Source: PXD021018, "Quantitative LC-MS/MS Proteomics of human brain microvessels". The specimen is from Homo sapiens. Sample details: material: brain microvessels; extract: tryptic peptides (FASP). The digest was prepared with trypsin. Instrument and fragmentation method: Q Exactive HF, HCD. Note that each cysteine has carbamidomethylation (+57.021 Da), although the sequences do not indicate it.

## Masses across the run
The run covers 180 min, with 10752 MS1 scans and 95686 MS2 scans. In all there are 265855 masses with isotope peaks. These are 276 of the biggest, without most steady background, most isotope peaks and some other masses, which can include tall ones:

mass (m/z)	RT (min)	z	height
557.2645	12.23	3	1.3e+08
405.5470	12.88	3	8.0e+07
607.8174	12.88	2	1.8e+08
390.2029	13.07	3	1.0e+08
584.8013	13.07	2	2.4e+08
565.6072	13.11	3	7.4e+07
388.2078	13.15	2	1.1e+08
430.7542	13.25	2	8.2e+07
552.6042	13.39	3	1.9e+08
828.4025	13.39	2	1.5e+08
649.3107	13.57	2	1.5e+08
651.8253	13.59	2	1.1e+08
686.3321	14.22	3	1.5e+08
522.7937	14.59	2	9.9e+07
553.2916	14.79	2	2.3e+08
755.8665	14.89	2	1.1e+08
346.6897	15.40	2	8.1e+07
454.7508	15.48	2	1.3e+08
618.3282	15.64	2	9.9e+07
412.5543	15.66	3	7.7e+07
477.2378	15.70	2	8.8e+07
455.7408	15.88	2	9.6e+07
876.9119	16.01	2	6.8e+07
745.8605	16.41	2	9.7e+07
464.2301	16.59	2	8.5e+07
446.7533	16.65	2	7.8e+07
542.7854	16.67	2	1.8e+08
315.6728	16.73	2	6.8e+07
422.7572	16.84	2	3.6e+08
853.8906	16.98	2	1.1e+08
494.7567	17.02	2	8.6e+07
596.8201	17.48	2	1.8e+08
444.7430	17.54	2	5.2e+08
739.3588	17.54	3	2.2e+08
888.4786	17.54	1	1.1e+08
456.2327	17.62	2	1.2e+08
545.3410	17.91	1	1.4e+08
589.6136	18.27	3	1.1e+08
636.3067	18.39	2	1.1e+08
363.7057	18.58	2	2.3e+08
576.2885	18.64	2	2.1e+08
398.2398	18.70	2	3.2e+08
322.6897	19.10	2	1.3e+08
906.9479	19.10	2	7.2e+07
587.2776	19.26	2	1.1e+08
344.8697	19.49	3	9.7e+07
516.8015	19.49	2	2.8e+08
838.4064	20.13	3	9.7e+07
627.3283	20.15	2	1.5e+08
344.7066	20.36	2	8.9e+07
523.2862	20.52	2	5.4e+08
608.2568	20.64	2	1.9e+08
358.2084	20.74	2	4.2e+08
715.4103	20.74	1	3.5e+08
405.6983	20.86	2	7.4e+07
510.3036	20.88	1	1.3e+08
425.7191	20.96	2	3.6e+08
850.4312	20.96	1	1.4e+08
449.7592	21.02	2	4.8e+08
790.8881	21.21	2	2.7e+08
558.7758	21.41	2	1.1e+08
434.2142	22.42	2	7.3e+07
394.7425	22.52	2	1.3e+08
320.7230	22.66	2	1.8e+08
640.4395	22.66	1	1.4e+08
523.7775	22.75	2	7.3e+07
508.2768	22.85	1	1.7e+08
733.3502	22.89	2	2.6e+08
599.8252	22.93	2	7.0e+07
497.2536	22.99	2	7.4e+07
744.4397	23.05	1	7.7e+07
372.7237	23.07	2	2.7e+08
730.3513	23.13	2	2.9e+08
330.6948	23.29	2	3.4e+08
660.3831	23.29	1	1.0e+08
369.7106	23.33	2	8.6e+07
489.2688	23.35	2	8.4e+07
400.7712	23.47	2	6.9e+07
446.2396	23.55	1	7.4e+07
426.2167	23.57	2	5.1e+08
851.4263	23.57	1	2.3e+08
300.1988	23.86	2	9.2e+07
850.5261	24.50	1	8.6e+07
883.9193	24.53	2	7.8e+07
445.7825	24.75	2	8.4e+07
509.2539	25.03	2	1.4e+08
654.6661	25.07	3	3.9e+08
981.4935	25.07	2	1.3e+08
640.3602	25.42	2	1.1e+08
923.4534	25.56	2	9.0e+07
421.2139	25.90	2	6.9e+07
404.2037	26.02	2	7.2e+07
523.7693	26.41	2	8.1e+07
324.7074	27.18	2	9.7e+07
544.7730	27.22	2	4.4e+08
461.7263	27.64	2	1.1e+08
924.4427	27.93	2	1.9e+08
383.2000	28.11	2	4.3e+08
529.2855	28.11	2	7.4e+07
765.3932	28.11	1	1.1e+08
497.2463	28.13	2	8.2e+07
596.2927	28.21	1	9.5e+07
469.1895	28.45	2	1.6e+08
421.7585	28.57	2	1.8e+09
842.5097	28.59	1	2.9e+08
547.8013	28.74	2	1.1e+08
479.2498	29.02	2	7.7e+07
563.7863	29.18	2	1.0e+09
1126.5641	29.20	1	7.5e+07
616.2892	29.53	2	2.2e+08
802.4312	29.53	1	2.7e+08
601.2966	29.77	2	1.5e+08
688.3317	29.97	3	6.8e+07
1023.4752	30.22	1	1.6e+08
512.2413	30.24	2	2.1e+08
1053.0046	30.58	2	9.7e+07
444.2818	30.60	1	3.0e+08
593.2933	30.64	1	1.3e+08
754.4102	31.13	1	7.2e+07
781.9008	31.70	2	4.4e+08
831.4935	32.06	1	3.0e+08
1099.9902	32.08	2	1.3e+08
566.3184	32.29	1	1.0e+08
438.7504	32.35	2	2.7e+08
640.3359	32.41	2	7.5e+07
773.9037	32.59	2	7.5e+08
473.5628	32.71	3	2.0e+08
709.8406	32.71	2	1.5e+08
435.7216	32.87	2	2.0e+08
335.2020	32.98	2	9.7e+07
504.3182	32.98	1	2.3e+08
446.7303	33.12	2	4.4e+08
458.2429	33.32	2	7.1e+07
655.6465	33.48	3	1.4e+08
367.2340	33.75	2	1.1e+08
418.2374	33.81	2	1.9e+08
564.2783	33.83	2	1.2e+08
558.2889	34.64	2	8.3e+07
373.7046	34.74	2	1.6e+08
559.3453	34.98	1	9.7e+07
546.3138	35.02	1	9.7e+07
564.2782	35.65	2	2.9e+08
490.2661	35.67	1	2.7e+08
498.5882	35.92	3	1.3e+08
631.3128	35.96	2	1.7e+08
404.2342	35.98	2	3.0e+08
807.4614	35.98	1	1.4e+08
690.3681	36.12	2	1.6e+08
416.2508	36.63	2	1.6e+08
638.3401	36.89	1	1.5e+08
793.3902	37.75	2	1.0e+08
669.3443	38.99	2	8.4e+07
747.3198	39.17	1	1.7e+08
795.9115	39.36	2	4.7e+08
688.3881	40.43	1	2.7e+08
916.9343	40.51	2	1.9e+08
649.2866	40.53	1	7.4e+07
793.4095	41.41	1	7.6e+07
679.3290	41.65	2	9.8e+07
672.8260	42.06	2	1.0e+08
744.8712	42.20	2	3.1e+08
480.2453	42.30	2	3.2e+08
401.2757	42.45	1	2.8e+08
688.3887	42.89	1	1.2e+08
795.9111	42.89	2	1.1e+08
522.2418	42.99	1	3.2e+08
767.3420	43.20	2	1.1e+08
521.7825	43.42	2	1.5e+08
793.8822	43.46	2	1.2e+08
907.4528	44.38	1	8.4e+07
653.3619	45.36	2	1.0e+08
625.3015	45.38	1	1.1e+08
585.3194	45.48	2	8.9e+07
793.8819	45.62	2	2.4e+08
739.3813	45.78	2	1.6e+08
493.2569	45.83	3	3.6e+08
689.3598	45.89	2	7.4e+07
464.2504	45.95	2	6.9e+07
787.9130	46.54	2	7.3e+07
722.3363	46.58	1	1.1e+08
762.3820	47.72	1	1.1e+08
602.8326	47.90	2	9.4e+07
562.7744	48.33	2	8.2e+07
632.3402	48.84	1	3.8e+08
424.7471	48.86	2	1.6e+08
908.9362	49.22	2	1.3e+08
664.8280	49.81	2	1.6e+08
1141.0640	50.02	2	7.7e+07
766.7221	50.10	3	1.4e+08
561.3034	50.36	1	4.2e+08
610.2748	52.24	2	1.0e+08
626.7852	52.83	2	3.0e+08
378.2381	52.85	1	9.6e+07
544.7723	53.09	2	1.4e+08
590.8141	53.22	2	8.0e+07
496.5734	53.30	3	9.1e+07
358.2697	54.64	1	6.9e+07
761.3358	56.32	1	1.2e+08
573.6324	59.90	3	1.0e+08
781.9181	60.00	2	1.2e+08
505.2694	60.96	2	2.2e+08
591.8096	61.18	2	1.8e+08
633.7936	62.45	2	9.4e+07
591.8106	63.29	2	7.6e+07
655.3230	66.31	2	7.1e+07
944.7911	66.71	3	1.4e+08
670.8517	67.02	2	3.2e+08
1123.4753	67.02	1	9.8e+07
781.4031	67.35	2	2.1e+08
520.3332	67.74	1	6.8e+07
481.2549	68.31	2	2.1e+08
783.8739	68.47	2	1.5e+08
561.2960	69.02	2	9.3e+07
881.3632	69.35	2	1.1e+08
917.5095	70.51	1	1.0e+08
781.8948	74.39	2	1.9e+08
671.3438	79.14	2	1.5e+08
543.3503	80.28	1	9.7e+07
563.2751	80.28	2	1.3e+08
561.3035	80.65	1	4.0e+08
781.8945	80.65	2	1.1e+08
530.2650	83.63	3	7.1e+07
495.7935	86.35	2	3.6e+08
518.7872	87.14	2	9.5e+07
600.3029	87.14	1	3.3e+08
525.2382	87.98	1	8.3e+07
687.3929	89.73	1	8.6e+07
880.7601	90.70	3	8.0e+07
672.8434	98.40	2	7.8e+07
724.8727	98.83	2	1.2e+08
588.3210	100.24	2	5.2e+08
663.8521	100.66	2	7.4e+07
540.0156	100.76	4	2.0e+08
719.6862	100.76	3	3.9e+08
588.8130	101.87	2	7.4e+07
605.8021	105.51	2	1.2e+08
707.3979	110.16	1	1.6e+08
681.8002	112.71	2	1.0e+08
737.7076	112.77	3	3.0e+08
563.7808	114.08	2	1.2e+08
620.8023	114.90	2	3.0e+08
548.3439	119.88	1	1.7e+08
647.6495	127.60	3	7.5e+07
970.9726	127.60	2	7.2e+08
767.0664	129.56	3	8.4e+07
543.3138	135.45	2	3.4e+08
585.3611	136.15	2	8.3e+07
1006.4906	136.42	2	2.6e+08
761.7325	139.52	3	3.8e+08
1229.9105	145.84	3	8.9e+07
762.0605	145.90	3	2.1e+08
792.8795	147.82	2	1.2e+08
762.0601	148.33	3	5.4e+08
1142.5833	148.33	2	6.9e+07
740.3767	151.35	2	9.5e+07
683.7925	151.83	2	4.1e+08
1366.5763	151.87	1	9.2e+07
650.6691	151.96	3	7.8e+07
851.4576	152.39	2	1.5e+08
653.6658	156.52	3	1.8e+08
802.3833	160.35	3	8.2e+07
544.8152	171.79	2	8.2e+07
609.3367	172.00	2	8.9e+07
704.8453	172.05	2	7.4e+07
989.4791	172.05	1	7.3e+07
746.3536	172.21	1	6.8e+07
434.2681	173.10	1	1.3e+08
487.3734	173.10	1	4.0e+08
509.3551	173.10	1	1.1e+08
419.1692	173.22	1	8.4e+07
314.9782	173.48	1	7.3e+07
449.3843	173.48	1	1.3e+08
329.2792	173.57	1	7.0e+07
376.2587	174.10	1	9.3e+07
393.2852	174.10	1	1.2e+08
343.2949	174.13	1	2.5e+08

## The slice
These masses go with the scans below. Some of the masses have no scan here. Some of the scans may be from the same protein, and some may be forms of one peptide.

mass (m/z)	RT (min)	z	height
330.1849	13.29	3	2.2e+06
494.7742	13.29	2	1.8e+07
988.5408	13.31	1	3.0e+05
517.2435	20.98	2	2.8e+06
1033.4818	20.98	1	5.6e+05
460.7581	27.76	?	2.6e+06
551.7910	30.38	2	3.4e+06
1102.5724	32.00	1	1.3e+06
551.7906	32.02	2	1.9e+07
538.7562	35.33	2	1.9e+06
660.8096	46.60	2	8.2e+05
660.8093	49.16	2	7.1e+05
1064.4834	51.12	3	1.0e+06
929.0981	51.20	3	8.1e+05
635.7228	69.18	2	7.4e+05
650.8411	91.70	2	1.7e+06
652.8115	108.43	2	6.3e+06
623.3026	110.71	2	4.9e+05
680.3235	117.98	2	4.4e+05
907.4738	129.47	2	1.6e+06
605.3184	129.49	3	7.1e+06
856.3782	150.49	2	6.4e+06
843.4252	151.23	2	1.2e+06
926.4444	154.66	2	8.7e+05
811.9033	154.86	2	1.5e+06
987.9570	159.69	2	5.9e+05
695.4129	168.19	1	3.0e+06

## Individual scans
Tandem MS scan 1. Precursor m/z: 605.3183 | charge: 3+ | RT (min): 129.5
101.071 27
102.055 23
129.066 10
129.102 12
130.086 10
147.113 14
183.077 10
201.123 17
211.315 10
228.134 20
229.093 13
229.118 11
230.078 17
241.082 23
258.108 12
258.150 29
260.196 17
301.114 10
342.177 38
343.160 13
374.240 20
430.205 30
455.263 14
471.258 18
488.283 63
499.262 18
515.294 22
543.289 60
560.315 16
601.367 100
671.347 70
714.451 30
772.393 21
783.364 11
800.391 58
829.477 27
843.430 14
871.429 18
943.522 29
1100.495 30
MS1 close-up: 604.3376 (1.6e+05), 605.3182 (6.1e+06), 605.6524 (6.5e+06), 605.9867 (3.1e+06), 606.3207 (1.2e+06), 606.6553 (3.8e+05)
Proposed peptide: GRDTLQEANDILNNLK
P(correct): 99%
Lower-ranked matches: n/a
Fragment ions:
101.071 27 imm. Q
102.055 23 imm. E
129.066 10 ?
129.102 12 y1-H2O
130.086 10 y1-NH3
147.113 14 y1
183.077 10 ?
201.123 17 DI-CO internal
211.315 10 ?
228.134 20 LN internal
229.093 13 NN internal
229.118 11 DI internal
230.078 17 ND internal
241.082 23 ?
258.108 12 QE internal
258.150 29 ?
260.196 17 y2
301.114 10 AND internal
342.177 38 LNN internal
343.160 13 NDI internal
374.240 20 y3
430.205 30 b4
455.263 14 ILNN internal
471.258 18 y4-NH3
488.283 63 y4
499.262 18 ?
515.294 22 a5
543.289 60 b5
560.315 16 ?
601.367 100 y5
671.347 70 b6
714.451 30 y6
772.393 21 a7
783.364 11 b7-NH3
800.391 58 b7
829.477 27 y7
843.430 14 a8
871.429 18 b8
943.522 29 y8
1100.495 30 b10

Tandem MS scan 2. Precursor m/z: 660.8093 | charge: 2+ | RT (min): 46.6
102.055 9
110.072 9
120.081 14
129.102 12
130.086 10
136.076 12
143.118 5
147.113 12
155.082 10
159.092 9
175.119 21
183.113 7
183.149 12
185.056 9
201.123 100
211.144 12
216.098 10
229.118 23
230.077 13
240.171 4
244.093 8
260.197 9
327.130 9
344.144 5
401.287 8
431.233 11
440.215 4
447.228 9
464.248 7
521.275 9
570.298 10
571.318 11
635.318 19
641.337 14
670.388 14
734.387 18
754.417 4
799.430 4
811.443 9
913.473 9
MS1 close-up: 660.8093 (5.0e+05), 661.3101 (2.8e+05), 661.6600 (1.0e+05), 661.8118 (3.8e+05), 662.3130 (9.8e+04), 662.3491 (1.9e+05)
Proposed peptide: DLDNEVNNM[Oxidation]LK
P(correct): 99%
Lower-ranked matches: n/a
Fragment ions:
102.055 9 imm. E
110.072 9 ?
120.081 14 ?
129.102 12 y1-H2O
130.086 10 y1-NH3
136.076 12 ?
143.118 5 ?
147.113 12 y1
155.082 10 ?
159.092 9 ?
175.119 21 ?
183.113 7 ?
183.149 12 ?
185.056 9 ?
201.123 100 a2
211.144 12 ?
216.098 10 NE-CO internal
229.118 23 b2
230.077 13 DN internal
240.171 4 ?
244.093 8 NE internal
260.197 9 y2
327.130 9 ?
344.144 5 b3
401.287 8 ?
431.233 11 ?
440.215 4 ?
447.228 9 ?
464.248 7 ?
521.275 9 y4
570.298 10 ?
571.318 11 y5-CH4SO
635.318 19 y5
641.337 14 ?
670.388 14 y6-CH4SO
734.387 18 y6
754.417 4 ?
799.430 4 y7-CH4SO
811.443 9 ?
913.473 9 y8-CH4SO

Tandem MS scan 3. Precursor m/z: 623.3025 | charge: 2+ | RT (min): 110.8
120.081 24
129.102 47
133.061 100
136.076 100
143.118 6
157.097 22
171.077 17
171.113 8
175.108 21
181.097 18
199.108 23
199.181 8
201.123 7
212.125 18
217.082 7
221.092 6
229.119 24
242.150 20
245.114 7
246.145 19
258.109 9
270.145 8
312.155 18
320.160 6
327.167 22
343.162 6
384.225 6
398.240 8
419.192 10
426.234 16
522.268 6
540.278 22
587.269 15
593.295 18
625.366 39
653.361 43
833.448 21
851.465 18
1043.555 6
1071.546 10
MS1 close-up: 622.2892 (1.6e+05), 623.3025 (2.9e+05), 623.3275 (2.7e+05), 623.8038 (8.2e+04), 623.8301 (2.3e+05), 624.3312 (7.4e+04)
Proposed peptide: DTLQEANDILN
P(correct): 85%
Lower-ranked matches: n/a
Fragment ions:
120.081 24 ?
129.102 47 ?
133.061 100 y1
136.076 100 ?
143.118 6 ?
157.097 22 ?
171.077 17 ?
171.113 8 ?
175.108 21 ?
181.097 18 ?
199.108 23 ?
199.181 8 ?
201.123 7 ?
212.125 18 ?
217.082 7 b2
221.092 6 ?
229.119 24 y2-NH3
242.150 20 ?
245.114 7 ?
246.145 19 y2
258.109 9 ?
270.145 8 ?
312.155 18 b3-H2O
320.160 6 ?
327.167 22 ?
343.162 6 NDI internal
384.225 6 ?
398.240 8 ?
419.192 10 ?
426.234 16 ?
522.268 6 ?
540.278 22 ?
587.269 15 b5
593.295 18 ?
625.366 39 ?
653.361 43 ?
833.448 21 ?
851.465 18 ?
1043.555 6 ?
1071.546 10 ?

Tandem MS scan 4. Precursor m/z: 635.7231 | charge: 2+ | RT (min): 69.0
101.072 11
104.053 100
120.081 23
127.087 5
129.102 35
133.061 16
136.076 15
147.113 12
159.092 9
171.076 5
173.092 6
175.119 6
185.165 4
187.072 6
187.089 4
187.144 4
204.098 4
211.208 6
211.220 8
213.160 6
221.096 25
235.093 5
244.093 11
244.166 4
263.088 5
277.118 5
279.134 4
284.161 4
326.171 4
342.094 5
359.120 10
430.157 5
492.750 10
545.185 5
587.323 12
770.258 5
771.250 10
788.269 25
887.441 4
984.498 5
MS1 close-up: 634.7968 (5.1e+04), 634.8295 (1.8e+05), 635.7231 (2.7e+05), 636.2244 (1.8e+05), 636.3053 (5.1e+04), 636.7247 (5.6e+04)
Proposed peptide: QDDADQDMMMA
P(correct): 99%
Lower-ranked matches: n/a
Fragment ions:
101.072 11 a1
104.053 100 imm. M
120.081 23 ?
127.087 5 ?
129.102 35 ?
133.061 16 ?
136.076 15 ?
147.113 12 ?
159.092 9 ?
171.076 5 ?
173.092 6 ?
175.119 6 ?
185.165 4 ?
187.072 6 DA internal
187.089 4 ?
187.144 4 ?
204.098 4 ?
211.208 6 ?
211.220 8 ?
213.160 6 ?
221.096 25 y2
235.093 5 MM-CO internal
244.093 11 b2
244.166 4 ?
263.088 5 MM internal
277.118 5 ?
279.134 4 ?
284.161 4 ?
326.171 4 ?
342.094 5 b3-NH3
359.120 10 b3
430.157 5 b4
492.750 10 ?
545.185 5 b5
587.323 12 ?
770.258 5 b7-H2O
771.250 10 b7-NH3
788.269 25 b7
887.441 4 ?
984.498 5 ?

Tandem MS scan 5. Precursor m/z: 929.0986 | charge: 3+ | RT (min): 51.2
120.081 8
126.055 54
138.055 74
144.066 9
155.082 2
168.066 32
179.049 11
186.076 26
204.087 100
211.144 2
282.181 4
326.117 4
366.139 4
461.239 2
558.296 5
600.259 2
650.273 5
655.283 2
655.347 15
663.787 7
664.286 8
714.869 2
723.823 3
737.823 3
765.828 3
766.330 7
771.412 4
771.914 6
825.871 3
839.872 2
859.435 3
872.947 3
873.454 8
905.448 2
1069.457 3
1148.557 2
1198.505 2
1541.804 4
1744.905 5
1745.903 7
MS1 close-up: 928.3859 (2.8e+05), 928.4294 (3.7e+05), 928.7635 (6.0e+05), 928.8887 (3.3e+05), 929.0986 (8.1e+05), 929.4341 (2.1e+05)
Proposed peptide: IPAINQTITEANEK with an N-glycan of about 1241 Da, composition not settled, taking the precursor as the M+2 isotope peak
P(correct): 90%
Lower-ranked matches: n/a
Fragment ions:
120.081 8 ?
126.055 54 ?
138.055 74 oxonium HexNAc fragment
144.066 9 oxonium HexNAc fragment
155.082 2 ?
168.066 32 oxonium HexNAc-2H2O
179.049 11 ?
186.076 26 oxonium HexNAc-H2O
204.087 100 oxonium HexNAc
211.144 2 b2
282.181 4 b3
326.117 4 ?
366.139 4 oxonium HexHexNAc
461.239 2 y4
558.296 5 ?
600.259 2 ?
650.273 5 ?
655.283 2 ?
655.347 15 ?
663.787 7 ?
664.286 8 ?
714.869 2 y13++
723.823 3 ?
737.823 3 ?
765.828 3 ?
766.330 7 ?
771.412 4 Y0++
771.914 6 Y0++ iso1
825.871 3 ?
839.872 2 ?
859.435 3 ?
872.947 3 Y1++
873.454 8 ?
905.448 2 y8
1069.457 3 ?
1148.557 2 ?
1198.505 2 ?
1541.804 4 Y0
1744.905 5 Y1
1745.903 7 Y1 iso1

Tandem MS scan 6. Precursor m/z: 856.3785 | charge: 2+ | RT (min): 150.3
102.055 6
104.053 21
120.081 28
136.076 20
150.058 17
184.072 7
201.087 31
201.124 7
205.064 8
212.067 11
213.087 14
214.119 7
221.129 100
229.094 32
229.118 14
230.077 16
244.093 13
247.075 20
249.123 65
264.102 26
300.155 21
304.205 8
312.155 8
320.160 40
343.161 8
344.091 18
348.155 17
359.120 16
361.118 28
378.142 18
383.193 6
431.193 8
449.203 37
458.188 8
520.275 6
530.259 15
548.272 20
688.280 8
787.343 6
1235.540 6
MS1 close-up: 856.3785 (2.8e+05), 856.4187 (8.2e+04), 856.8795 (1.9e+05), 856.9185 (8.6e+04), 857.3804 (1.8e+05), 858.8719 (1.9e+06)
Proposed peptide: TFAEVTDLDNEVNNM
P(correct): 99%
Lower-ranked matches: n/a
Fragment ions:
102.055 6 imm. E
104.053 21 imm. M
120.081 28 imm. F
136.076 20 ?
150.058 17 y1
184.072 7 ?
201.087 31 AE internal
201.124 7 VT internal
205.064 8 ?
212.067 11 ?
213.087 14 ?
214.119 7 VN internal
221.129 100 a2
229.094 32 NN internal
229.118 14 EV internal
230.077 16 DN internal
244.093 13 NE internal
247.075 20 y2-NH3
249.123 65 b2
264.102 26 y2
300.155 21 AEV internal
304.205 8 ?
312.155 8 ?
320.160 40 b3
343.161 8 LDN internal
344.091 18 ?
348.155 17 FAE internal
359.120 16 DNE internal
361.118 28 y3-NH3
378.142 18 y3
383.193 6 ?
431.193 8 b4-H2O
449.203 37 b4
458.188 8 DLDN internal
520.275 6 a5
530.259 15 b5-H2O
548.272 20 b5
688.280 8 ?
787.343 6 ?
1235.540 6 b11

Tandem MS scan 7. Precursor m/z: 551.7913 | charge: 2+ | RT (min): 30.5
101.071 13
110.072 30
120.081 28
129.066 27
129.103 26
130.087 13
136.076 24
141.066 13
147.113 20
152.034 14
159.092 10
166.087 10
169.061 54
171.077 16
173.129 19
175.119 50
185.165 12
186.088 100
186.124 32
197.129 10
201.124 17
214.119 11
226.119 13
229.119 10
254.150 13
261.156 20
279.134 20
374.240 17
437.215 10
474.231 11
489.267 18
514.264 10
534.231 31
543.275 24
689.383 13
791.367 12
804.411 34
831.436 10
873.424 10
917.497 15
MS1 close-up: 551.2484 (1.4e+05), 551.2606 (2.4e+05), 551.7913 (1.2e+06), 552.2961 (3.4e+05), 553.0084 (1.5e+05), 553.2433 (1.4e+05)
Proposed peptide: GQLDTVDLNK
P(correct): 99%
Lower-ranked matches: n/a
Fragment ions:
101.071 13 imm. Q
110.072 30 ?
120.081 28 ?
129.066 27 ?
129.103 26 y1-H2O
130.087 13 y1-NH3
136.076 24 ?
141.066 13 ?
147.113 20 y1
152.034 14 ?
159.092 10 ?
166.087 10 ?
169.061 54 b2-NH3
171.077 16 ?
173.129 19 TV-CO internal
175.119 50 ?
185.165 12 ?
186.088 100 b2
186.124 32 ?
197.129 10 ?
201.124 17 TV internal
214.119 11 ?
226.119 13 ?
229.119 10 LD internal
254.150 13 ?
261.156 20 y2
279.134 20 ?
374.240 17 y3
437.215 10 ?
474.231 11 ?
489.267 18 y4
514.264 10 ?
534.231 31 ?
543.275 24 precursor-NH3++
689.383 13 y6
791.367 12 ?
804.411 34 y7
831.436 10 ?
873.424 10 ?
917.497 15 y8

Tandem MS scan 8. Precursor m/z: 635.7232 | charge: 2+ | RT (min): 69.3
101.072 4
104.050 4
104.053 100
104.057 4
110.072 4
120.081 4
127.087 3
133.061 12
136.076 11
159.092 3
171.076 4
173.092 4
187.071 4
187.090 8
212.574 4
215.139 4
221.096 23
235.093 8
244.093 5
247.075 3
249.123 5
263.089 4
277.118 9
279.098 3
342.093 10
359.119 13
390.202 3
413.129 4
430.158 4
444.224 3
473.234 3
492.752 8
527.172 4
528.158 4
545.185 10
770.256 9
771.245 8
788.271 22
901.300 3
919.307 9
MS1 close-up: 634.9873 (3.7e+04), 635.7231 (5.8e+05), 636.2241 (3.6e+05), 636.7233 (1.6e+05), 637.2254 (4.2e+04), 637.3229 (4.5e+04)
The same precursor as scan 4 and at about the same time. Recurring here: scan 4's b2, b3, b4, b5, b7 and y2.
Proposed peptide: QDDADQDMMMA
P(correct): 99%
Lower-ranked matches: n/a
Fragment ions:
101.072 4 a1
104.050 4 ?
104.053 100 imm. M
104.057 4 ?
110.072 4 ?
120.081 4 ?
127.087 3 ?
133.061 12 ?
136.076 11 ?
159.092 3 ?
171.076 4 ?
173.092 4 ?
187.071 4 DA internal
187.090 8 ?
212.574 4 ?
215.139 4 ?
221.096 23 y2
235.093 8 MM-CO internal
244.093 5 b2
247.075 3 DM internal
249.123 5 ?
263.089 4 MM internal
277.118 9 ?
279.098 3 ?
342.093 10 b3-NH3
359.119 13 b3
390.202 3 ?
413.129 4 b4-NH3
430.158 4 b4
444.224 3 ?
473.234 3 ?
492.752 8 ?
527.172 4 b5-H2O
528.158 4 b5-NH3
545.185 10 b5
770.256 9 b7-H2O
771.245 8 b7-NH3
788.271 22 b7
901.300 3 b8-H2O
919.307 9 b8

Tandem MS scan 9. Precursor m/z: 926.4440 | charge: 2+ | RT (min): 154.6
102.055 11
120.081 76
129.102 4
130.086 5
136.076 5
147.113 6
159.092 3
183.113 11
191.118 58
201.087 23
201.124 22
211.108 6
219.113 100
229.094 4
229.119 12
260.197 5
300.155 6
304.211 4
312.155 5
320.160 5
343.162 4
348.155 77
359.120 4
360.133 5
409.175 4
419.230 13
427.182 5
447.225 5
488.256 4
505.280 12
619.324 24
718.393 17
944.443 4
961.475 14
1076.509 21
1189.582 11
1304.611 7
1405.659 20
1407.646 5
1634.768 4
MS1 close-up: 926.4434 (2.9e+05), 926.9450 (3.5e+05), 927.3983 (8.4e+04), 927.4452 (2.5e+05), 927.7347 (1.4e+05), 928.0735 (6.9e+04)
Proposed peptide: FAEVTDLDNEVNNMLK
P(correct): 99%
Lower-ranked matches: n/a
Fragment ions:
102.055 11 imm. E
120.081 76 imm. F
129.102 4 y1-H2O
130.086 5 y1-NH3
136.076 5 ?
147.113 6 y1
159.092 3 ?
183.113 11 VT-H2O internal
191.118 58 a2
201.087 23 AE internal
201.124 22 VT internal
211.108 6 EV-H2O internal
219.113 100 b2
229.094 4 NN internal
229.119 12 EV internal
260.197 5 y2
300.155 6 AEV internal
304.211 4 ?
312.155 5 ?
320.160 5 a3
343.162 4 LDN internal
348.155 77 b3
359.120 4 DNE internal
360.133 5 NNM internal
409.175 4 ?
419.230 13 a4
427.182 5 ?
447.225 5 b4
488.256 4 y4-NH3
505.280 12 y4
619.324 24 y5
718.393 17 y6
944.443 4 y8-NH3
961.475 14 y8
1076.509 21 y9
1189.582 11 y10
1304.611 7 y11
1405.659 20 y12
1407.646 5 ?
1634.768 4 ?

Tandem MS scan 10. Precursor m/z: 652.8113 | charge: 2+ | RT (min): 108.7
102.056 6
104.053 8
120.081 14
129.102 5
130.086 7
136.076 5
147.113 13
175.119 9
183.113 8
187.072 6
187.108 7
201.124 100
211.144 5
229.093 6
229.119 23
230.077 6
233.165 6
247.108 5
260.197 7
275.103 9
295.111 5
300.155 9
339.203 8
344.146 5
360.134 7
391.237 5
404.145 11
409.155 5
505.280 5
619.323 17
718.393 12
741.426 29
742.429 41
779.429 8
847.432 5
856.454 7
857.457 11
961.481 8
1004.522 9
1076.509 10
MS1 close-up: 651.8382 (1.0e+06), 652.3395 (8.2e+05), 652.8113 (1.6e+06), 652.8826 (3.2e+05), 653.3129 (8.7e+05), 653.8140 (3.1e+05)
Relative to scan 2, this peptide measures about 16.00 Da lighter. The peaks in common include that scan's b2, b3, y1 and y2. Shifted by that mass: scan 2's y4 to 505.28, y5 to 619.32, y6 to 718.39.
Proposed peptide: DLDNEVNNMLK
P(correct): 99%
Lower-ranked matches: n/a
Fragment ions:
102.056 6 imm. E
104.053 8 imm. M
120.081 14 ?
129.102 5 y1-H2O
130.086 7 y1-NH3
136.076 5 ?
147.113 13 y1
175.119 9 ?
183.113 8 ?
187.072 6 ?
187.108 7 ?
201.124 100 a2
211.144 5 ?
229.093 6 NN internal
229.119 23 b2
230.077 6 DN internal
233.165 6 ?
247.108 5 ?
260.197 7 y2
275.103 9 ?
295.111 5 ?
300.155 9 ?
339.203 8 ?
344.146 5 b3
360.134 7 NNM internal
391.237 5 y3
404.145 11 ?
409.155 5 ?
505.280 5 y4
619.323 17 y5
718.393 12 y6
741.426 29 ?
742.429 41 ?
779.429 8 ?
847.432 5 y7
856.454 7 ?
857.457 11 ?
961.481 8 y8
1004.522 9 ?
1076.509 10 y9

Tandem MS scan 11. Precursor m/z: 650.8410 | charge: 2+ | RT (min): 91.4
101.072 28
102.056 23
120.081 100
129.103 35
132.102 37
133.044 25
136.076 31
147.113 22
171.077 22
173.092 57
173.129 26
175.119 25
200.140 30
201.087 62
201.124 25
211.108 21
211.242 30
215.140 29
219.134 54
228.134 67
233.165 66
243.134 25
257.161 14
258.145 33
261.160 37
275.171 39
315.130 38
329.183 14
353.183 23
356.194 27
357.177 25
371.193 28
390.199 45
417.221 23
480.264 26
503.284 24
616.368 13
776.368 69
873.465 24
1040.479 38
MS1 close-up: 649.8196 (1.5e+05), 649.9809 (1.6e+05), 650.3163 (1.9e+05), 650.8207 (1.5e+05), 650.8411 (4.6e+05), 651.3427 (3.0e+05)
Proposed peptide: AENLEQLIDQK
P(correct): 99%
Lower-ranked matches: n/a
Fragment ions:
101.072 28 imm. Q
102.056 23 imm. E
120.081 100 ?
129.103 35 y1-H2O
132.102 37 ?
133.044 25 ?
136.076 31 ?
147.113 22 y1
171.077 22 ?
173.092 57 a2
173.129 26 ?
175.119 25 ?
200.140 30 ?
201.087 62 b2
201.124 25 ?
211.108 21 ?
211.242 30 ?
215.140 29 ?
219.134 54 ?
228.134 67 ?
233.165 66 ?
243.134 25 ?
257.161 14 y2-H2O
258.145 33 y2-NH3
261.160 37 ?
275.171 39 y2
315.130 38 b3
329.183 14 ?
353.183 23 LEQ-H2O internal
356.194 27 ?
357.177 25 ENL internal
371.193 28 LEQ internal
390.199 45 y3
417.221 23 ?
480.264 26 ?
503.284 24 y4
616.368 13 y5
776.368 69 ?
873.465 24 y7
1040.479 38 ?

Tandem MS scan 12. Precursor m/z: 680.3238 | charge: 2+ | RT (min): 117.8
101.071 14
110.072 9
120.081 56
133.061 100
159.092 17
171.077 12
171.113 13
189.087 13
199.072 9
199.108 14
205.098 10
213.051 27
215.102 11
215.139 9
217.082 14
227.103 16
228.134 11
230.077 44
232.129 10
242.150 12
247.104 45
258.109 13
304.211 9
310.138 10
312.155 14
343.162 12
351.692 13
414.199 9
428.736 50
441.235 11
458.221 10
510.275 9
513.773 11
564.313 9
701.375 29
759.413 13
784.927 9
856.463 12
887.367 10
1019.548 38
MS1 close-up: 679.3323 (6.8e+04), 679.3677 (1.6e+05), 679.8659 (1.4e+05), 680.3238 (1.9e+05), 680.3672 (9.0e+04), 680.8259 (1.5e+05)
Proposed peptide: DTLQEANDILNN
P(correct): 90%
Lower-ranked matches: n/a
Fragment ions:
101.071 14 imm. Q
110.072 9 ?
120.081 56 ?
133.061 100 y1
159.092 17 ?
171.077 12 ?
171.113 13 ?
189.087 13 a2
199.072 9 b2-H2O
199.108 14 ?
205.098 10 ?
213.051 27 ?
215.102 11 ?
215.139 9 ?
217.082 14 b2
227.103 16 ?
228.134 11 ?
230.077 44 y2-NH3
232.129 10 ?
242.150 12 ?
247.104 45 y2
258.109 13 ?
304.211 9 ?
310.138 10 ?
312.155 14 b3-H2O
343.162 12 y3-NH3
351.692 13 ?
414.199 9 ANDI internal
428.736 50 ?
441.235 11 ?
458.221 10 b4
510.275 9 ?
513.773 11 ?
564.313 9 ?
701.375 29 ?
759.413 13 ?
784.927 9 ?
856.463 12 ?
887.367 10 b8
1019.548 38 ?

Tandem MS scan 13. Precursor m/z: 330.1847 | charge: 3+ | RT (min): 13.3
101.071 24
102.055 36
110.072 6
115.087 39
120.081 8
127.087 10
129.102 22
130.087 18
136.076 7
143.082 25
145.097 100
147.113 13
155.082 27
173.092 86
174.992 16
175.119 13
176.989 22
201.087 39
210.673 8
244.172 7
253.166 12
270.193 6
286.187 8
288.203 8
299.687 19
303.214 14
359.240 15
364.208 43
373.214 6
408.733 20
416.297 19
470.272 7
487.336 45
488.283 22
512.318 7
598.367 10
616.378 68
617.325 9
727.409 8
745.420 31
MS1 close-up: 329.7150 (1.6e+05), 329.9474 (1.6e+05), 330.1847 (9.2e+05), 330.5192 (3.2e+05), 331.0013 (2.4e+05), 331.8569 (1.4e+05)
Proposed peptide: TAAEEALRK
P(correct): 99%
Lower-ranked matches: n/a
Fragment ions:
101.071 24 ?
102.055 36 imm. E
110.072 6 ?
115.087 39 AA-CO internal
120.081 8 ?
127.087 10 ?
129.102 22 y1-H2O
130.087 18 y1-NH3
136.076 7 ?
143.082 25 AA internal
145.097 100 a2
147.113 13 y1
155.082 27 b2-H2O
173.092 86 b2
174.992 16 ?
175.119 13 ?
176.989 22 ?
201.087 39 AE internal
210.673 8 ?
244.172 7 y4++
253.166 12 ?
270.193 6 LR internal
286.187 8 y2-NH3
288.203 8 ?
299.687 19 y5-H2O++
303.214 14 y2
359.240 15 ?
364.208 43 y6-H2O++
373.214 6 y6++
408.733 20 y7++
416.297 19 y3
470.272 7 EALR internal
487.336 45 y4
488.283 22 ?
512.318 7 ?
598.367 10 y5-H2O
616.378 68 y5
617.325 9 ?
727.409 8 y6-H2O
745.420 31 y6

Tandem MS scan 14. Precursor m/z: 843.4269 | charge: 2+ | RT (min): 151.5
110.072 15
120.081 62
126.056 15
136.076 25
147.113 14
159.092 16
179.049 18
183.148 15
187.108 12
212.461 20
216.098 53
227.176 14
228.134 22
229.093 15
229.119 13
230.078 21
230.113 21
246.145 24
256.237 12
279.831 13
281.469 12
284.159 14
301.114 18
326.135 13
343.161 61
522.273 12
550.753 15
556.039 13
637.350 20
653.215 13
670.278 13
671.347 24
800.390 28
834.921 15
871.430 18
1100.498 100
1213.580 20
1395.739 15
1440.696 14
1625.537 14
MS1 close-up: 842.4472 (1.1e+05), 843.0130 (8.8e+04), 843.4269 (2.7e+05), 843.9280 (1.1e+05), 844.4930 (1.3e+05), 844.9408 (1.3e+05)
Relative to scan 1, the neutral mass is about 128.09 Da lighter. Shared peaks include scan 1's b6, b7, b8 and b10. Moved by the same mass: that scan's y3 to 246.15 (y2 here).
Proposed peptide: GRDTLQEANDILNNL
P(correct): 90%
Lower-ranked matches: n/a
Fragment ions:
110.072 15 ?
120.081 62 ?
126.056 15 ?
136.076 25 ?
147.113 14 ?
159.092 16 ?
179.049 18 ?
183.148 15 ?
187.108 12 ?
212.461 20 ?
216.098 53 ?
227.176 14 ?
228.134 22 y2-H2O
229.093 15 ?
229.119 13 y2-NH3
230.078 21 ?
230.113 21 ?
246.145 24 y2
256.237 12 ?
279.831 13 ?
281.469 12 ?
284.159 14 ?
301.114 18 AND internal
326.135 13 ?
343.161 61 y3-NH3
522.273 12 ?
550.753 15 b10++
556.039 13 ?
637.350 20 ?
653.215 13 ?
670.278 13 ?
671.347 24 b6
800.390 28 b7
834.921 15 precursor-NH3++
871.430 18 b8
1100.498 100 b10
1213.580 20 b11
1395.739 15 ?
1440.696 14 b13
1625.537 14 ?

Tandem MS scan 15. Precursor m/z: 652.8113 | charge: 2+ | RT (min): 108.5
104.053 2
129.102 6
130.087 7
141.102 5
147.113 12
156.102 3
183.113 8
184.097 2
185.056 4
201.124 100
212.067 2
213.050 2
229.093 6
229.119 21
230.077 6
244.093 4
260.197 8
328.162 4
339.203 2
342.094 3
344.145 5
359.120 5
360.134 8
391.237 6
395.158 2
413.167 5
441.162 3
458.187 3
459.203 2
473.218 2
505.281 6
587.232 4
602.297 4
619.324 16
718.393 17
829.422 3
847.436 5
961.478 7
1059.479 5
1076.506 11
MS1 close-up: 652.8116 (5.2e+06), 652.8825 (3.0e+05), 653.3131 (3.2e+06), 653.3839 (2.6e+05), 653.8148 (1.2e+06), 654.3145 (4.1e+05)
Same precursor as scan 10 and at about the same time. Shared peaks include that scan's y2, y3, y4, y5, y6, y7, y8 and y9.
Proposed peptide: DLDNEVNNMLK
P(correct): 99%
Lower-ranked matches: n/a
Fragment ions:
104.053 2 imm. M
129.102 6 y1-H2O
130.087 7 y1-NH3
141.102 5 ?
147.113 12 y1
156.102 3 ?
183.113 8 ?
184.097 2 ?
185.056 4 ?
201.124 100 a2
212.067 2 ?
213.050 2 ?
229.093 6 NN internal
229.119 21 b2
230.077 6 DN internal
244.093 4 NE internal
260.197 8 y2
328.162 4 VNN internal
339.203 2 ?
342.094 3 ?
344.145 5 b3
359.120 5 DNE internal
360.134 8 NNM internal
391.237 6 y3
395.158 2 ?
413.167 5 ?
441.162 3 b4-NH3
458.187 3 b4
459.203 2 VNNM internal
473.218 2 NNML internal
505.281 6 y4
587.232 4 b5
602.297 4 y5-NH3
619.324 16 y5
718.393 17 y6
829.422 3 y7-H2O
847.436 5 y7
961.478 7 y8
1059.479 5 y9-NH3
1076.506 11 y9

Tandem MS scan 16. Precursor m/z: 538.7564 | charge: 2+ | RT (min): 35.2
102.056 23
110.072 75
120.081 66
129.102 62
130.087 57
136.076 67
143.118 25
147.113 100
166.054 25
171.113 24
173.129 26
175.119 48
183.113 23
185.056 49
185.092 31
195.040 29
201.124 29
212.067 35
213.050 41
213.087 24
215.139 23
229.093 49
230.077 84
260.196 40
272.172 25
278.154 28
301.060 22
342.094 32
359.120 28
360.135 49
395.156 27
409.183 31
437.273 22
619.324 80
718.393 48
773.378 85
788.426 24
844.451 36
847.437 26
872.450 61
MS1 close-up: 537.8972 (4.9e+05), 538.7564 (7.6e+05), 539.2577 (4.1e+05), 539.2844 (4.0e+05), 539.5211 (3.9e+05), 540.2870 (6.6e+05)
Relative to scan 10, the neutral mass is about 228.11 Da lighter. Shared peaks include scan 10's y1, y2, y5, y6 and y7.
Proposed peptide: DNEVNNMLK
P(correct): 99%
Lower-ranked matches: n/a
Fragment ions:
102.056 23 imm. E
110.072 75 ?
120.081 66 ?
129.102 62 y1-H2O
130.087 57 y1-NH3
136.076 67 ?
143.118 25 ?
147.113 100 y1
166.054 25 ?
171.113 24 ?
173.129 26 ?
175.119 48 ?
183.113 23 ?
185.056 49 ?
185.092 31 ?
195.040 29 ?
201.124 29 ?
212.067 35 b2-H2O
213.050 41 b2-NH3
213.087 24 ?
215.139 23 ?
229.093 49 ?
230.077 84 b2
260.196 40 y2
272.172 25 ?
278.154 28 ?
301.060 22 ?
342.094 32 b3-NH3
359.120 28 b3
360.135 49 NNM internal
395.156 27 ?
409.183 31 ?
437.273 22 ?
619.324 80 y5
718.393 48 y6
773.378 85 ?
788.426 24 ?
844.451 36 ?
847.437 26 y7
872.450 61 ?

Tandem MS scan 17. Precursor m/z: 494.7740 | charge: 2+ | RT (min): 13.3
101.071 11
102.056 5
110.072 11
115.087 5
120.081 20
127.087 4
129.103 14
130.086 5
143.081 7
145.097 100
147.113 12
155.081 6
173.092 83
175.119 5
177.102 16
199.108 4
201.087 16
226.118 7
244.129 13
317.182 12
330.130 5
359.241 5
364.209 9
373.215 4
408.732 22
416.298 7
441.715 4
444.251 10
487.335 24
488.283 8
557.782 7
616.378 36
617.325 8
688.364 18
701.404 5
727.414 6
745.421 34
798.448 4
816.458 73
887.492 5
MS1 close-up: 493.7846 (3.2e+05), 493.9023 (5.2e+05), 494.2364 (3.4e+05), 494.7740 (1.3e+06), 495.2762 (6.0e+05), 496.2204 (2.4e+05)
Same neutral mass as scan 13, in a different charge state and at about the same time. The peaks in common include that scan's b2, y1, y3, y4, y5, y6, y6++ and y7++.
Proposed peptide: TAAEEALRK
P(correct): 99%
Lower-ranked matches: n/a
Fragment ions:
101.071 11 ?
102.056 5 imm. E
110.072 11 ?
115.087 5 AA-CO internal
120.081 20 ?
127.087 4 ?
129.103 14 y1-H2O
130.086 5 y1-NH3
143.081 7 AA internal
145.097 100 a2
147.113 12 y1
155.081 6 b2-H2O
173.092 83 b2
175.119 5 ?
177.102 16 ?
199.108 4 ?
201.087 16 AE internal
226.118 7 b3-H2O
244.129 13 b3
317.182 12 ?
330.130 5 AEE internal
359.241 5 ?
364.209 9 y6-H2O++
373.215 4 y6++
408.732 22 y7++
416.298 7 y3
441.715 4 ?
444.251 10 y8++
487.335 24 y4
488.283 8 ?
557.782 7 ?
616.378 36 y5
617.325 8 ?
688.364 18 ?
701.404 5 ?
727.414 6 y6-H2O
745.421 34 y6
798.448 4 y7-H2O
816.458 73 y7
887.492 5 y8

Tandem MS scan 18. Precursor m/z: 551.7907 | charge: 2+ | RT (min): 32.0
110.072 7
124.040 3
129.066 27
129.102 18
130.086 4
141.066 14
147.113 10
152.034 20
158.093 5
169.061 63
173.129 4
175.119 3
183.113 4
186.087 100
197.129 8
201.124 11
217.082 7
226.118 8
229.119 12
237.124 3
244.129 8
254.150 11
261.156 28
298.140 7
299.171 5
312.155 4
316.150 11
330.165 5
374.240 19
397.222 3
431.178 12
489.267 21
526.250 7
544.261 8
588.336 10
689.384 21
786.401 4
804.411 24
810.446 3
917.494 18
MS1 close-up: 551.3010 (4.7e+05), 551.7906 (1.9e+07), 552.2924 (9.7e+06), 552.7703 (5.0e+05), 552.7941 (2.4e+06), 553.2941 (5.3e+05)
Same precursor as scan 7. The peaks in common include scan 7's b2, y1, y2, y3, y4, y6, y7 and y8.
Proposed peptide: GQLDTVDLNK
P(correct): 99%
Lower-ranked matches: n/a
Fragment ions:
110.072 7 ?
124.040 3 ?
129.066 27 ?
129.102 18 y1-H2O
130.086 4 y1-NH3
141.066 14 ?
147.113 10 y1
152.034 20 ?
158.093 5 a2
169.061 63 b2-NH3
173.129 4 TV-CO internal
175.119 3 ?
183.113 4 TV-H2O internal
186.087 100 b2
197.129 8 ?
201.124 11 TV internal
217.082 7 DT internal
226.118 8 ?
229.119 12 LD internal
237.124 3 ?
244.129 8 y2-NH3
254.150 11 ?
261.156 28 y2
298.140 7 DTV-H2O internal
299.171 5 b3
312.155 4 LDT-H2O internal
316.150 11 DTV internal
330.165 5 LDT internal
374.240 19 y3
397.222 3 ?
431.178 12 DTVD internal
489.267 21 y4
526.250 7 ?
544.261 8 ?
588.336 10 y5
689.384 21 y6
786.401 4 y7-H2O
804.411 24 y7
810.446 3 ?
917.494 18 y8

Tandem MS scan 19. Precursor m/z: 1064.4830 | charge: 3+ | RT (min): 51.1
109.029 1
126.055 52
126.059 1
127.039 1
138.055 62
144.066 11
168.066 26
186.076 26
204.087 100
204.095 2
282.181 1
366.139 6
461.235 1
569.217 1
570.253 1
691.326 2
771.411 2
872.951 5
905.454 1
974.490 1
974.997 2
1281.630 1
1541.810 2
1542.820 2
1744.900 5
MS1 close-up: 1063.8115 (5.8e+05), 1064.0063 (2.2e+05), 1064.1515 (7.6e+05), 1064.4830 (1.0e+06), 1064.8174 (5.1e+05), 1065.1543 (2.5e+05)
Proposed peptide: IPAINQTITEANEK carrying about 1648 Da of N-glycan of unsettled composition, taking the precursor as the M+2 isotope peak
P(correct): 90%
Lower-ranked matches: n/a
Fragment ions:
109.029 1 ?
126.055 52 ?
126.059 1 ?
127.039 1 ?
138.055 62 oxonium HexNAc fragment
144.066 11 oxonium HexNAc fragment
168.066 26 oxonium HexNAc-2H2O
186.076 26 oxonium HexNAc-H2O
204.087 100 oxonium HexNAc
204.095 2 ?
282.181 1 b3
366.139 6 oxonium HexHexNAc
461.235 1 y4
569.217 1 ?
570.253 1 ?
691.326 2 y6
771.411 2 Y0++
872.951 5 Y1++
905.454 1 y8
974.490 1 Y2++
974.997 2 Y2++ iso1
1281.630 1 ?
1541.810 2 Y0
1542.820 2 Y0 iso1
1744.900 5 Y1

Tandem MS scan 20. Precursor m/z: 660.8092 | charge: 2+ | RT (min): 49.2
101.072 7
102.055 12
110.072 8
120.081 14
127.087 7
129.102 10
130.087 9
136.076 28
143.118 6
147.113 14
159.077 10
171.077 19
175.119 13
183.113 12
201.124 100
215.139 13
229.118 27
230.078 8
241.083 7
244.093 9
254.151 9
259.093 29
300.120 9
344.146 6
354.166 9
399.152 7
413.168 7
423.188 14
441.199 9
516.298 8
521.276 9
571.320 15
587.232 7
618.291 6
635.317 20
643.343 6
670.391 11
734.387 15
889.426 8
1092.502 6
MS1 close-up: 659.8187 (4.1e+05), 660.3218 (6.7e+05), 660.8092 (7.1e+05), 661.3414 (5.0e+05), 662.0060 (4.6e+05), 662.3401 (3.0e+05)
Same precursor as scan 2, but 3 min later. Recurring here: scan 2's b2, b3, y1, y4, y5 and y6.
Proposed peptide: DLDNEVNNM[Oxidation]LK
P(correct): 99%
Lower-ranked matches: n/a
Fragment ions:
101.072 7 ?
102.055 12 imm. E
110.072 8 ?
120.081 14 ?
127.087 7 ?
129.102 10 y1-H2O
130.087 9 y1-NH3
136.076 28 ?
143.118 6 ?
147.113 14 y1
159.077 10 ?
171.077 19 ?
175.119 13 ?
183.113 12 ?
201.124 100 a2
215.139 13 ?
229.118 27 b2
230.078 8 DN internal
241.083 7 ?
244.093 9 NE internal
254.151 9 ?
259.093 29 ?
300.120 9 ?
344.146 6 b3
354.166 9 ?
399.152 7 ?
413.168 7 ?
423.188 14 ?
441.199 9 ?
516.298 8 ?
521.276 9 y4
571.320 15 y5-CH4SO
587.232 7 b5
618.291 6 y5-NH3
635.317 20 y5
643.343 6 ?
670.391 11 y6-CH4SO
734.387 15 y6
889.426 8 ?
1092.502 6 y9

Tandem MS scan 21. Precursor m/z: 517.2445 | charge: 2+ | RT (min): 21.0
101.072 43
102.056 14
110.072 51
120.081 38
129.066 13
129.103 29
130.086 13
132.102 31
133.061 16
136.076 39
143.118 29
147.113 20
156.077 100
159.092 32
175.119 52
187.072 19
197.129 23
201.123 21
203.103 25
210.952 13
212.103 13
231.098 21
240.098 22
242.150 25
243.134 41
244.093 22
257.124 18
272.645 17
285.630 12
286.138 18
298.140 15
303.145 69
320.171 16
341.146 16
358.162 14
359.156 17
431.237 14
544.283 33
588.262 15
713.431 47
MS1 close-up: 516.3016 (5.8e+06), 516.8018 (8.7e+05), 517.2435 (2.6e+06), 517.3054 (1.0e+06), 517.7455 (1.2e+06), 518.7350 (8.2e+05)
Proposed peptide: TEQQTADQL
P(correct): 99%
Lower-ranked matches: n/a
Fragment ions:
101.072 43 imm. Q
102.056 14 imm. E
110.072 51 ?
120.081 38 ?
129.066 13 ?
129.103 29 ?
130.086 13 ?
132.102 31 y1
133.061 16 ?
136.076 39 ?
143.118 29 ?
147.113 20 ?
156.077 100 ?
159.092 32 ?
175.119 52 ?
187.072 19 ?
197.129 23 ?
201.123 21 ?
203.103 25 a2
210.952 13 ?
212.103 13 ?
231.098 21 b2
240.098 22 ?
242.150 25 y2-H2O
243.134 41 y2-NH3
244.093 22 ?
257.124 18 ?
272.645 17 ?
285.630 12 ?
286.138 18 ?
298.140 15 ?
303.145 69 ?
320.171 16 ?
341.146 16 b3-H2O
358.162 14 y3-NH3
359.156 17 b3
431.237 14 ?
544.283 33 ?
588.262 15 b5
713.431 47 ?

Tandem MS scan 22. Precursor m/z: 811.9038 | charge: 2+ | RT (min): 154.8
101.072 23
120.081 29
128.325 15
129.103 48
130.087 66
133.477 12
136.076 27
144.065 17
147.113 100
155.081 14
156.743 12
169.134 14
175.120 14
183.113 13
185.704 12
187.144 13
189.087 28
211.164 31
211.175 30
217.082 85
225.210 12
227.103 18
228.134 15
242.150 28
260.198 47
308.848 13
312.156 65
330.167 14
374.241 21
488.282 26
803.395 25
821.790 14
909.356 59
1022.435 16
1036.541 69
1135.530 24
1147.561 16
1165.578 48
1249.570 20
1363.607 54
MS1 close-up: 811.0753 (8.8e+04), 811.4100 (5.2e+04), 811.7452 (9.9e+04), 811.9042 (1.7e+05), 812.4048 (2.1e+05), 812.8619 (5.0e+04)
Relative to scan 1, the neutral mass is about 191.14 Da lighter. Recurring here: scan 1's y1, y2, y3 and y4. Moved by the same mass: scan 1's b10 to 909.36 (b8 here).
Proposed peptide: DTLQEANDILNNLK with a sodium ion in place of a proton (+21.982 Da); the site is not settled
P(correct): 90%
Lower-ranked matches: n/a
Fragment ions:
101.072 23 imm. Q
120.081 29 ?
128.325 15 ?
129.103 48 y1-H2O
130.087 66 y1-NH3
133.477 12 ?
136.076 27 ?
144.065 17 ?
147.113 100 y1
155.081 14 ?
156.743 12 ?
169.134 14 ?
175.120 14 ?
183.113 13 ?
185.704 12 ?
187.144 13 ?
189.087 28 a2
211.164 31 ?
211.175 30 ?
217.082 85 b2
225.210 12 ?
227.103 18 ?
228.134 15 LN internal
242.150 28 LQ internal
260.198 47 y2
308.848 13 ?
312.156 65 b3-H2O
330.167 14 b3
374.241 21 y3
488.282 26 y4
803.395 25 precursor-NH3++
821.790 14 ?
909.356 59 b8
1022.435 16 b9
1036.541 69 y9
1135.530 24 b10
1147.561 16 y10-H2O
1165.578 48 y10
1249.570 20 b11
1363.607 54 b12

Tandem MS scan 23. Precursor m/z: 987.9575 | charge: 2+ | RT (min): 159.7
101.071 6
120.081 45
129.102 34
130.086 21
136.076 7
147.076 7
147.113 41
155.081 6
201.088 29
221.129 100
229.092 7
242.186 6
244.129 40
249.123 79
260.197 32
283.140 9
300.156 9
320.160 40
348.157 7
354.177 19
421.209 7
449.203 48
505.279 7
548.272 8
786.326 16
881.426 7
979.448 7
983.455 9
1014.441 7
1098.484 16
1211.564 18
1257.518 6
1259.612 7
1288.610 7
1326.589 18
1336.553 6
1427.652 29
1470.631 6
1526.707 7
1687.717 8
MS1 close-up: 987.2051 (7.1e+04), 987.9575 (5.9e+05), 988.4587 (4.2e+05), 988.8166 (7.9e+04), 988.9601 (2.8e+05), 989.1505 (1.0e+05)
Against scan 9, the neutral mass is about 123.03 Da heavier. Shared peaks include that scan's y1, y2 and y4. Shifted by that mass: that scan's y11 to 1427.65 (y12 here).
Proposed peptide: TFAEVTDLDNEVNNMLK with a sodium ion in place of a proton (+21.982 Da) (unlocalised)
P(correct): 90%
Lower-ranked matches: n/a
Fragment ions:
101.071 6 ?
120.081 45 imm. F
129.102 34 y1-H2O
130.086 21 y1-NH3
136.076 7 ?
147.076 7 ?
147.113 41 y1
155.081 6 ?
201.088 29 AE internal
221.129 100 a2
229.092 7 NN internal
242.186 6 y2-H2O
244.129 40 ?
249.123 79 b2
260.197 32 y2
283.140 9 ?
300.156 9 AEV internal
320.160 40 b3
348.157 7 FAE internal
354.177 19 ?
421.209 7 a4
449.203 48 b4
505.279 7 y4
548.272 8 b5
786.326 16 ?
881.426 7 ?
979.448 7 precursor-NH3++
983.455 9 y8
1014.441 7 ?
1098.484 16 y9
1211.564 18 y10
1257.518 6 b11
1259.612 7 ?
1288.610 7 ?
1326.589 18 y11
1336.553 6 ?
1427.652 29 y12
1470.631 6 b13
1526.707 7 y13
1687.717 8 ?

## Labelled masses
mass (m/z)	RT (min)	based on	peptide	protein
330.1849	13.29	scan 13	TAAEEALRK	LAMC1
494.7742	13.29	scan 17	TAAEEALRK	LAMC1
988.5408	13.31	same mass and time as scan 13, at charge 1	TAAEEALRK	LAMC1
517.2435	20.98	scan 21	TEQQTADQL	LAMC1
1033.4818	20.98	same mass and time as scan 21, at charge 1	TEQQTADQL	LAMC1
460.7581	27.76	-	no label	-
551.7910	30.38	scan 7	GQLDTVDLNK	LAMC1
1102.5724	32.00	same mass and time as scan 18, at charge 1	GQLDTVDLNK	LAMC1
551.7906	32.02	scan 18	GQLDTVDLNK	LAMC1
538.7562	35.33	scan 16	DNEVNNMLK	LAMC1
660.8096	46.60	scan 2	DLDNEVNNM[Oxidation]LK	LAMC1
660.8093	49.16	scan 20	DLDNEVNNM[Oxidation]LK	LAMC1
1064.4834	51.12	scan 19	IPAINQTITEANEK, glycosylated (about 1648 Da of glycan, composition uncertain), taking the precursor as the M+2 isotope peak	LAMC1
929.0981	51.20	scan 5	IPAINQTITEANEK carrying about 1241 Da of N-glycan of unsettled composition, taking the precursor as the M+2 isotope peak	LAMC1
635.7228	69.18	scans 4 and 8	QDDADQDMMMA	LAMC1
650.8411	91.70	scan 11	AENLEQLIDQK	LAMC1
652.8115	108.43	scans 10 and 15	DLDNEVNNMLK	LAMC1
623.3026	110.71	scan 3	DTLQEANDILN	LAMC1
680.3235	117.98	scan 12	DTLQEANDILNN	LAMC1
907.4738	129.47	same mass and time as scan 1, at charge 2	GRDTLQEANDILNNLK	LAMC1
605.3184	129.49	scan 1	GRDTLQEANDILNNLK	LAMC1
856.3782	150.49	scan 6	TFAEVTDLDNEVNNM	LAMC1
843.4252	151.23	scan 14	GRDTLQEANDILNNL	LAMC1
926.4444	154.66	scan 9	FAEVTDLDNEVNNMLK	LAMC1
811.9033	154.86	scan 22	DTLQEANDILNNLK with a sodium ion in place of a proton (+21.982 Da); the site is not settled	LAMC1
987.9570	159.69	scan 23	TFAEVTDLDNEVNNMLK, carrying a sodium ion in place of a proton (+21.982 Da) at an undetermined site	LAMC1
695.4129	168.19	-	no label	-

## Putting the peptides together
- Scans 1, 2, 3, 4, 5, 6, 7, 8, 9, 10, 11, 12, 13, 14, 15, 16, 17, 18, 19, 20, 21, 22 and 23: 16 peptides of Laminin subunit gamma-1 (LAMC1, P11047). These scans cover residues 1293-1303, 1330-1338, 1356-1371, 1382-1404, 1450-1466, 1479-1489 and 1525-1534 of its 1609 residues.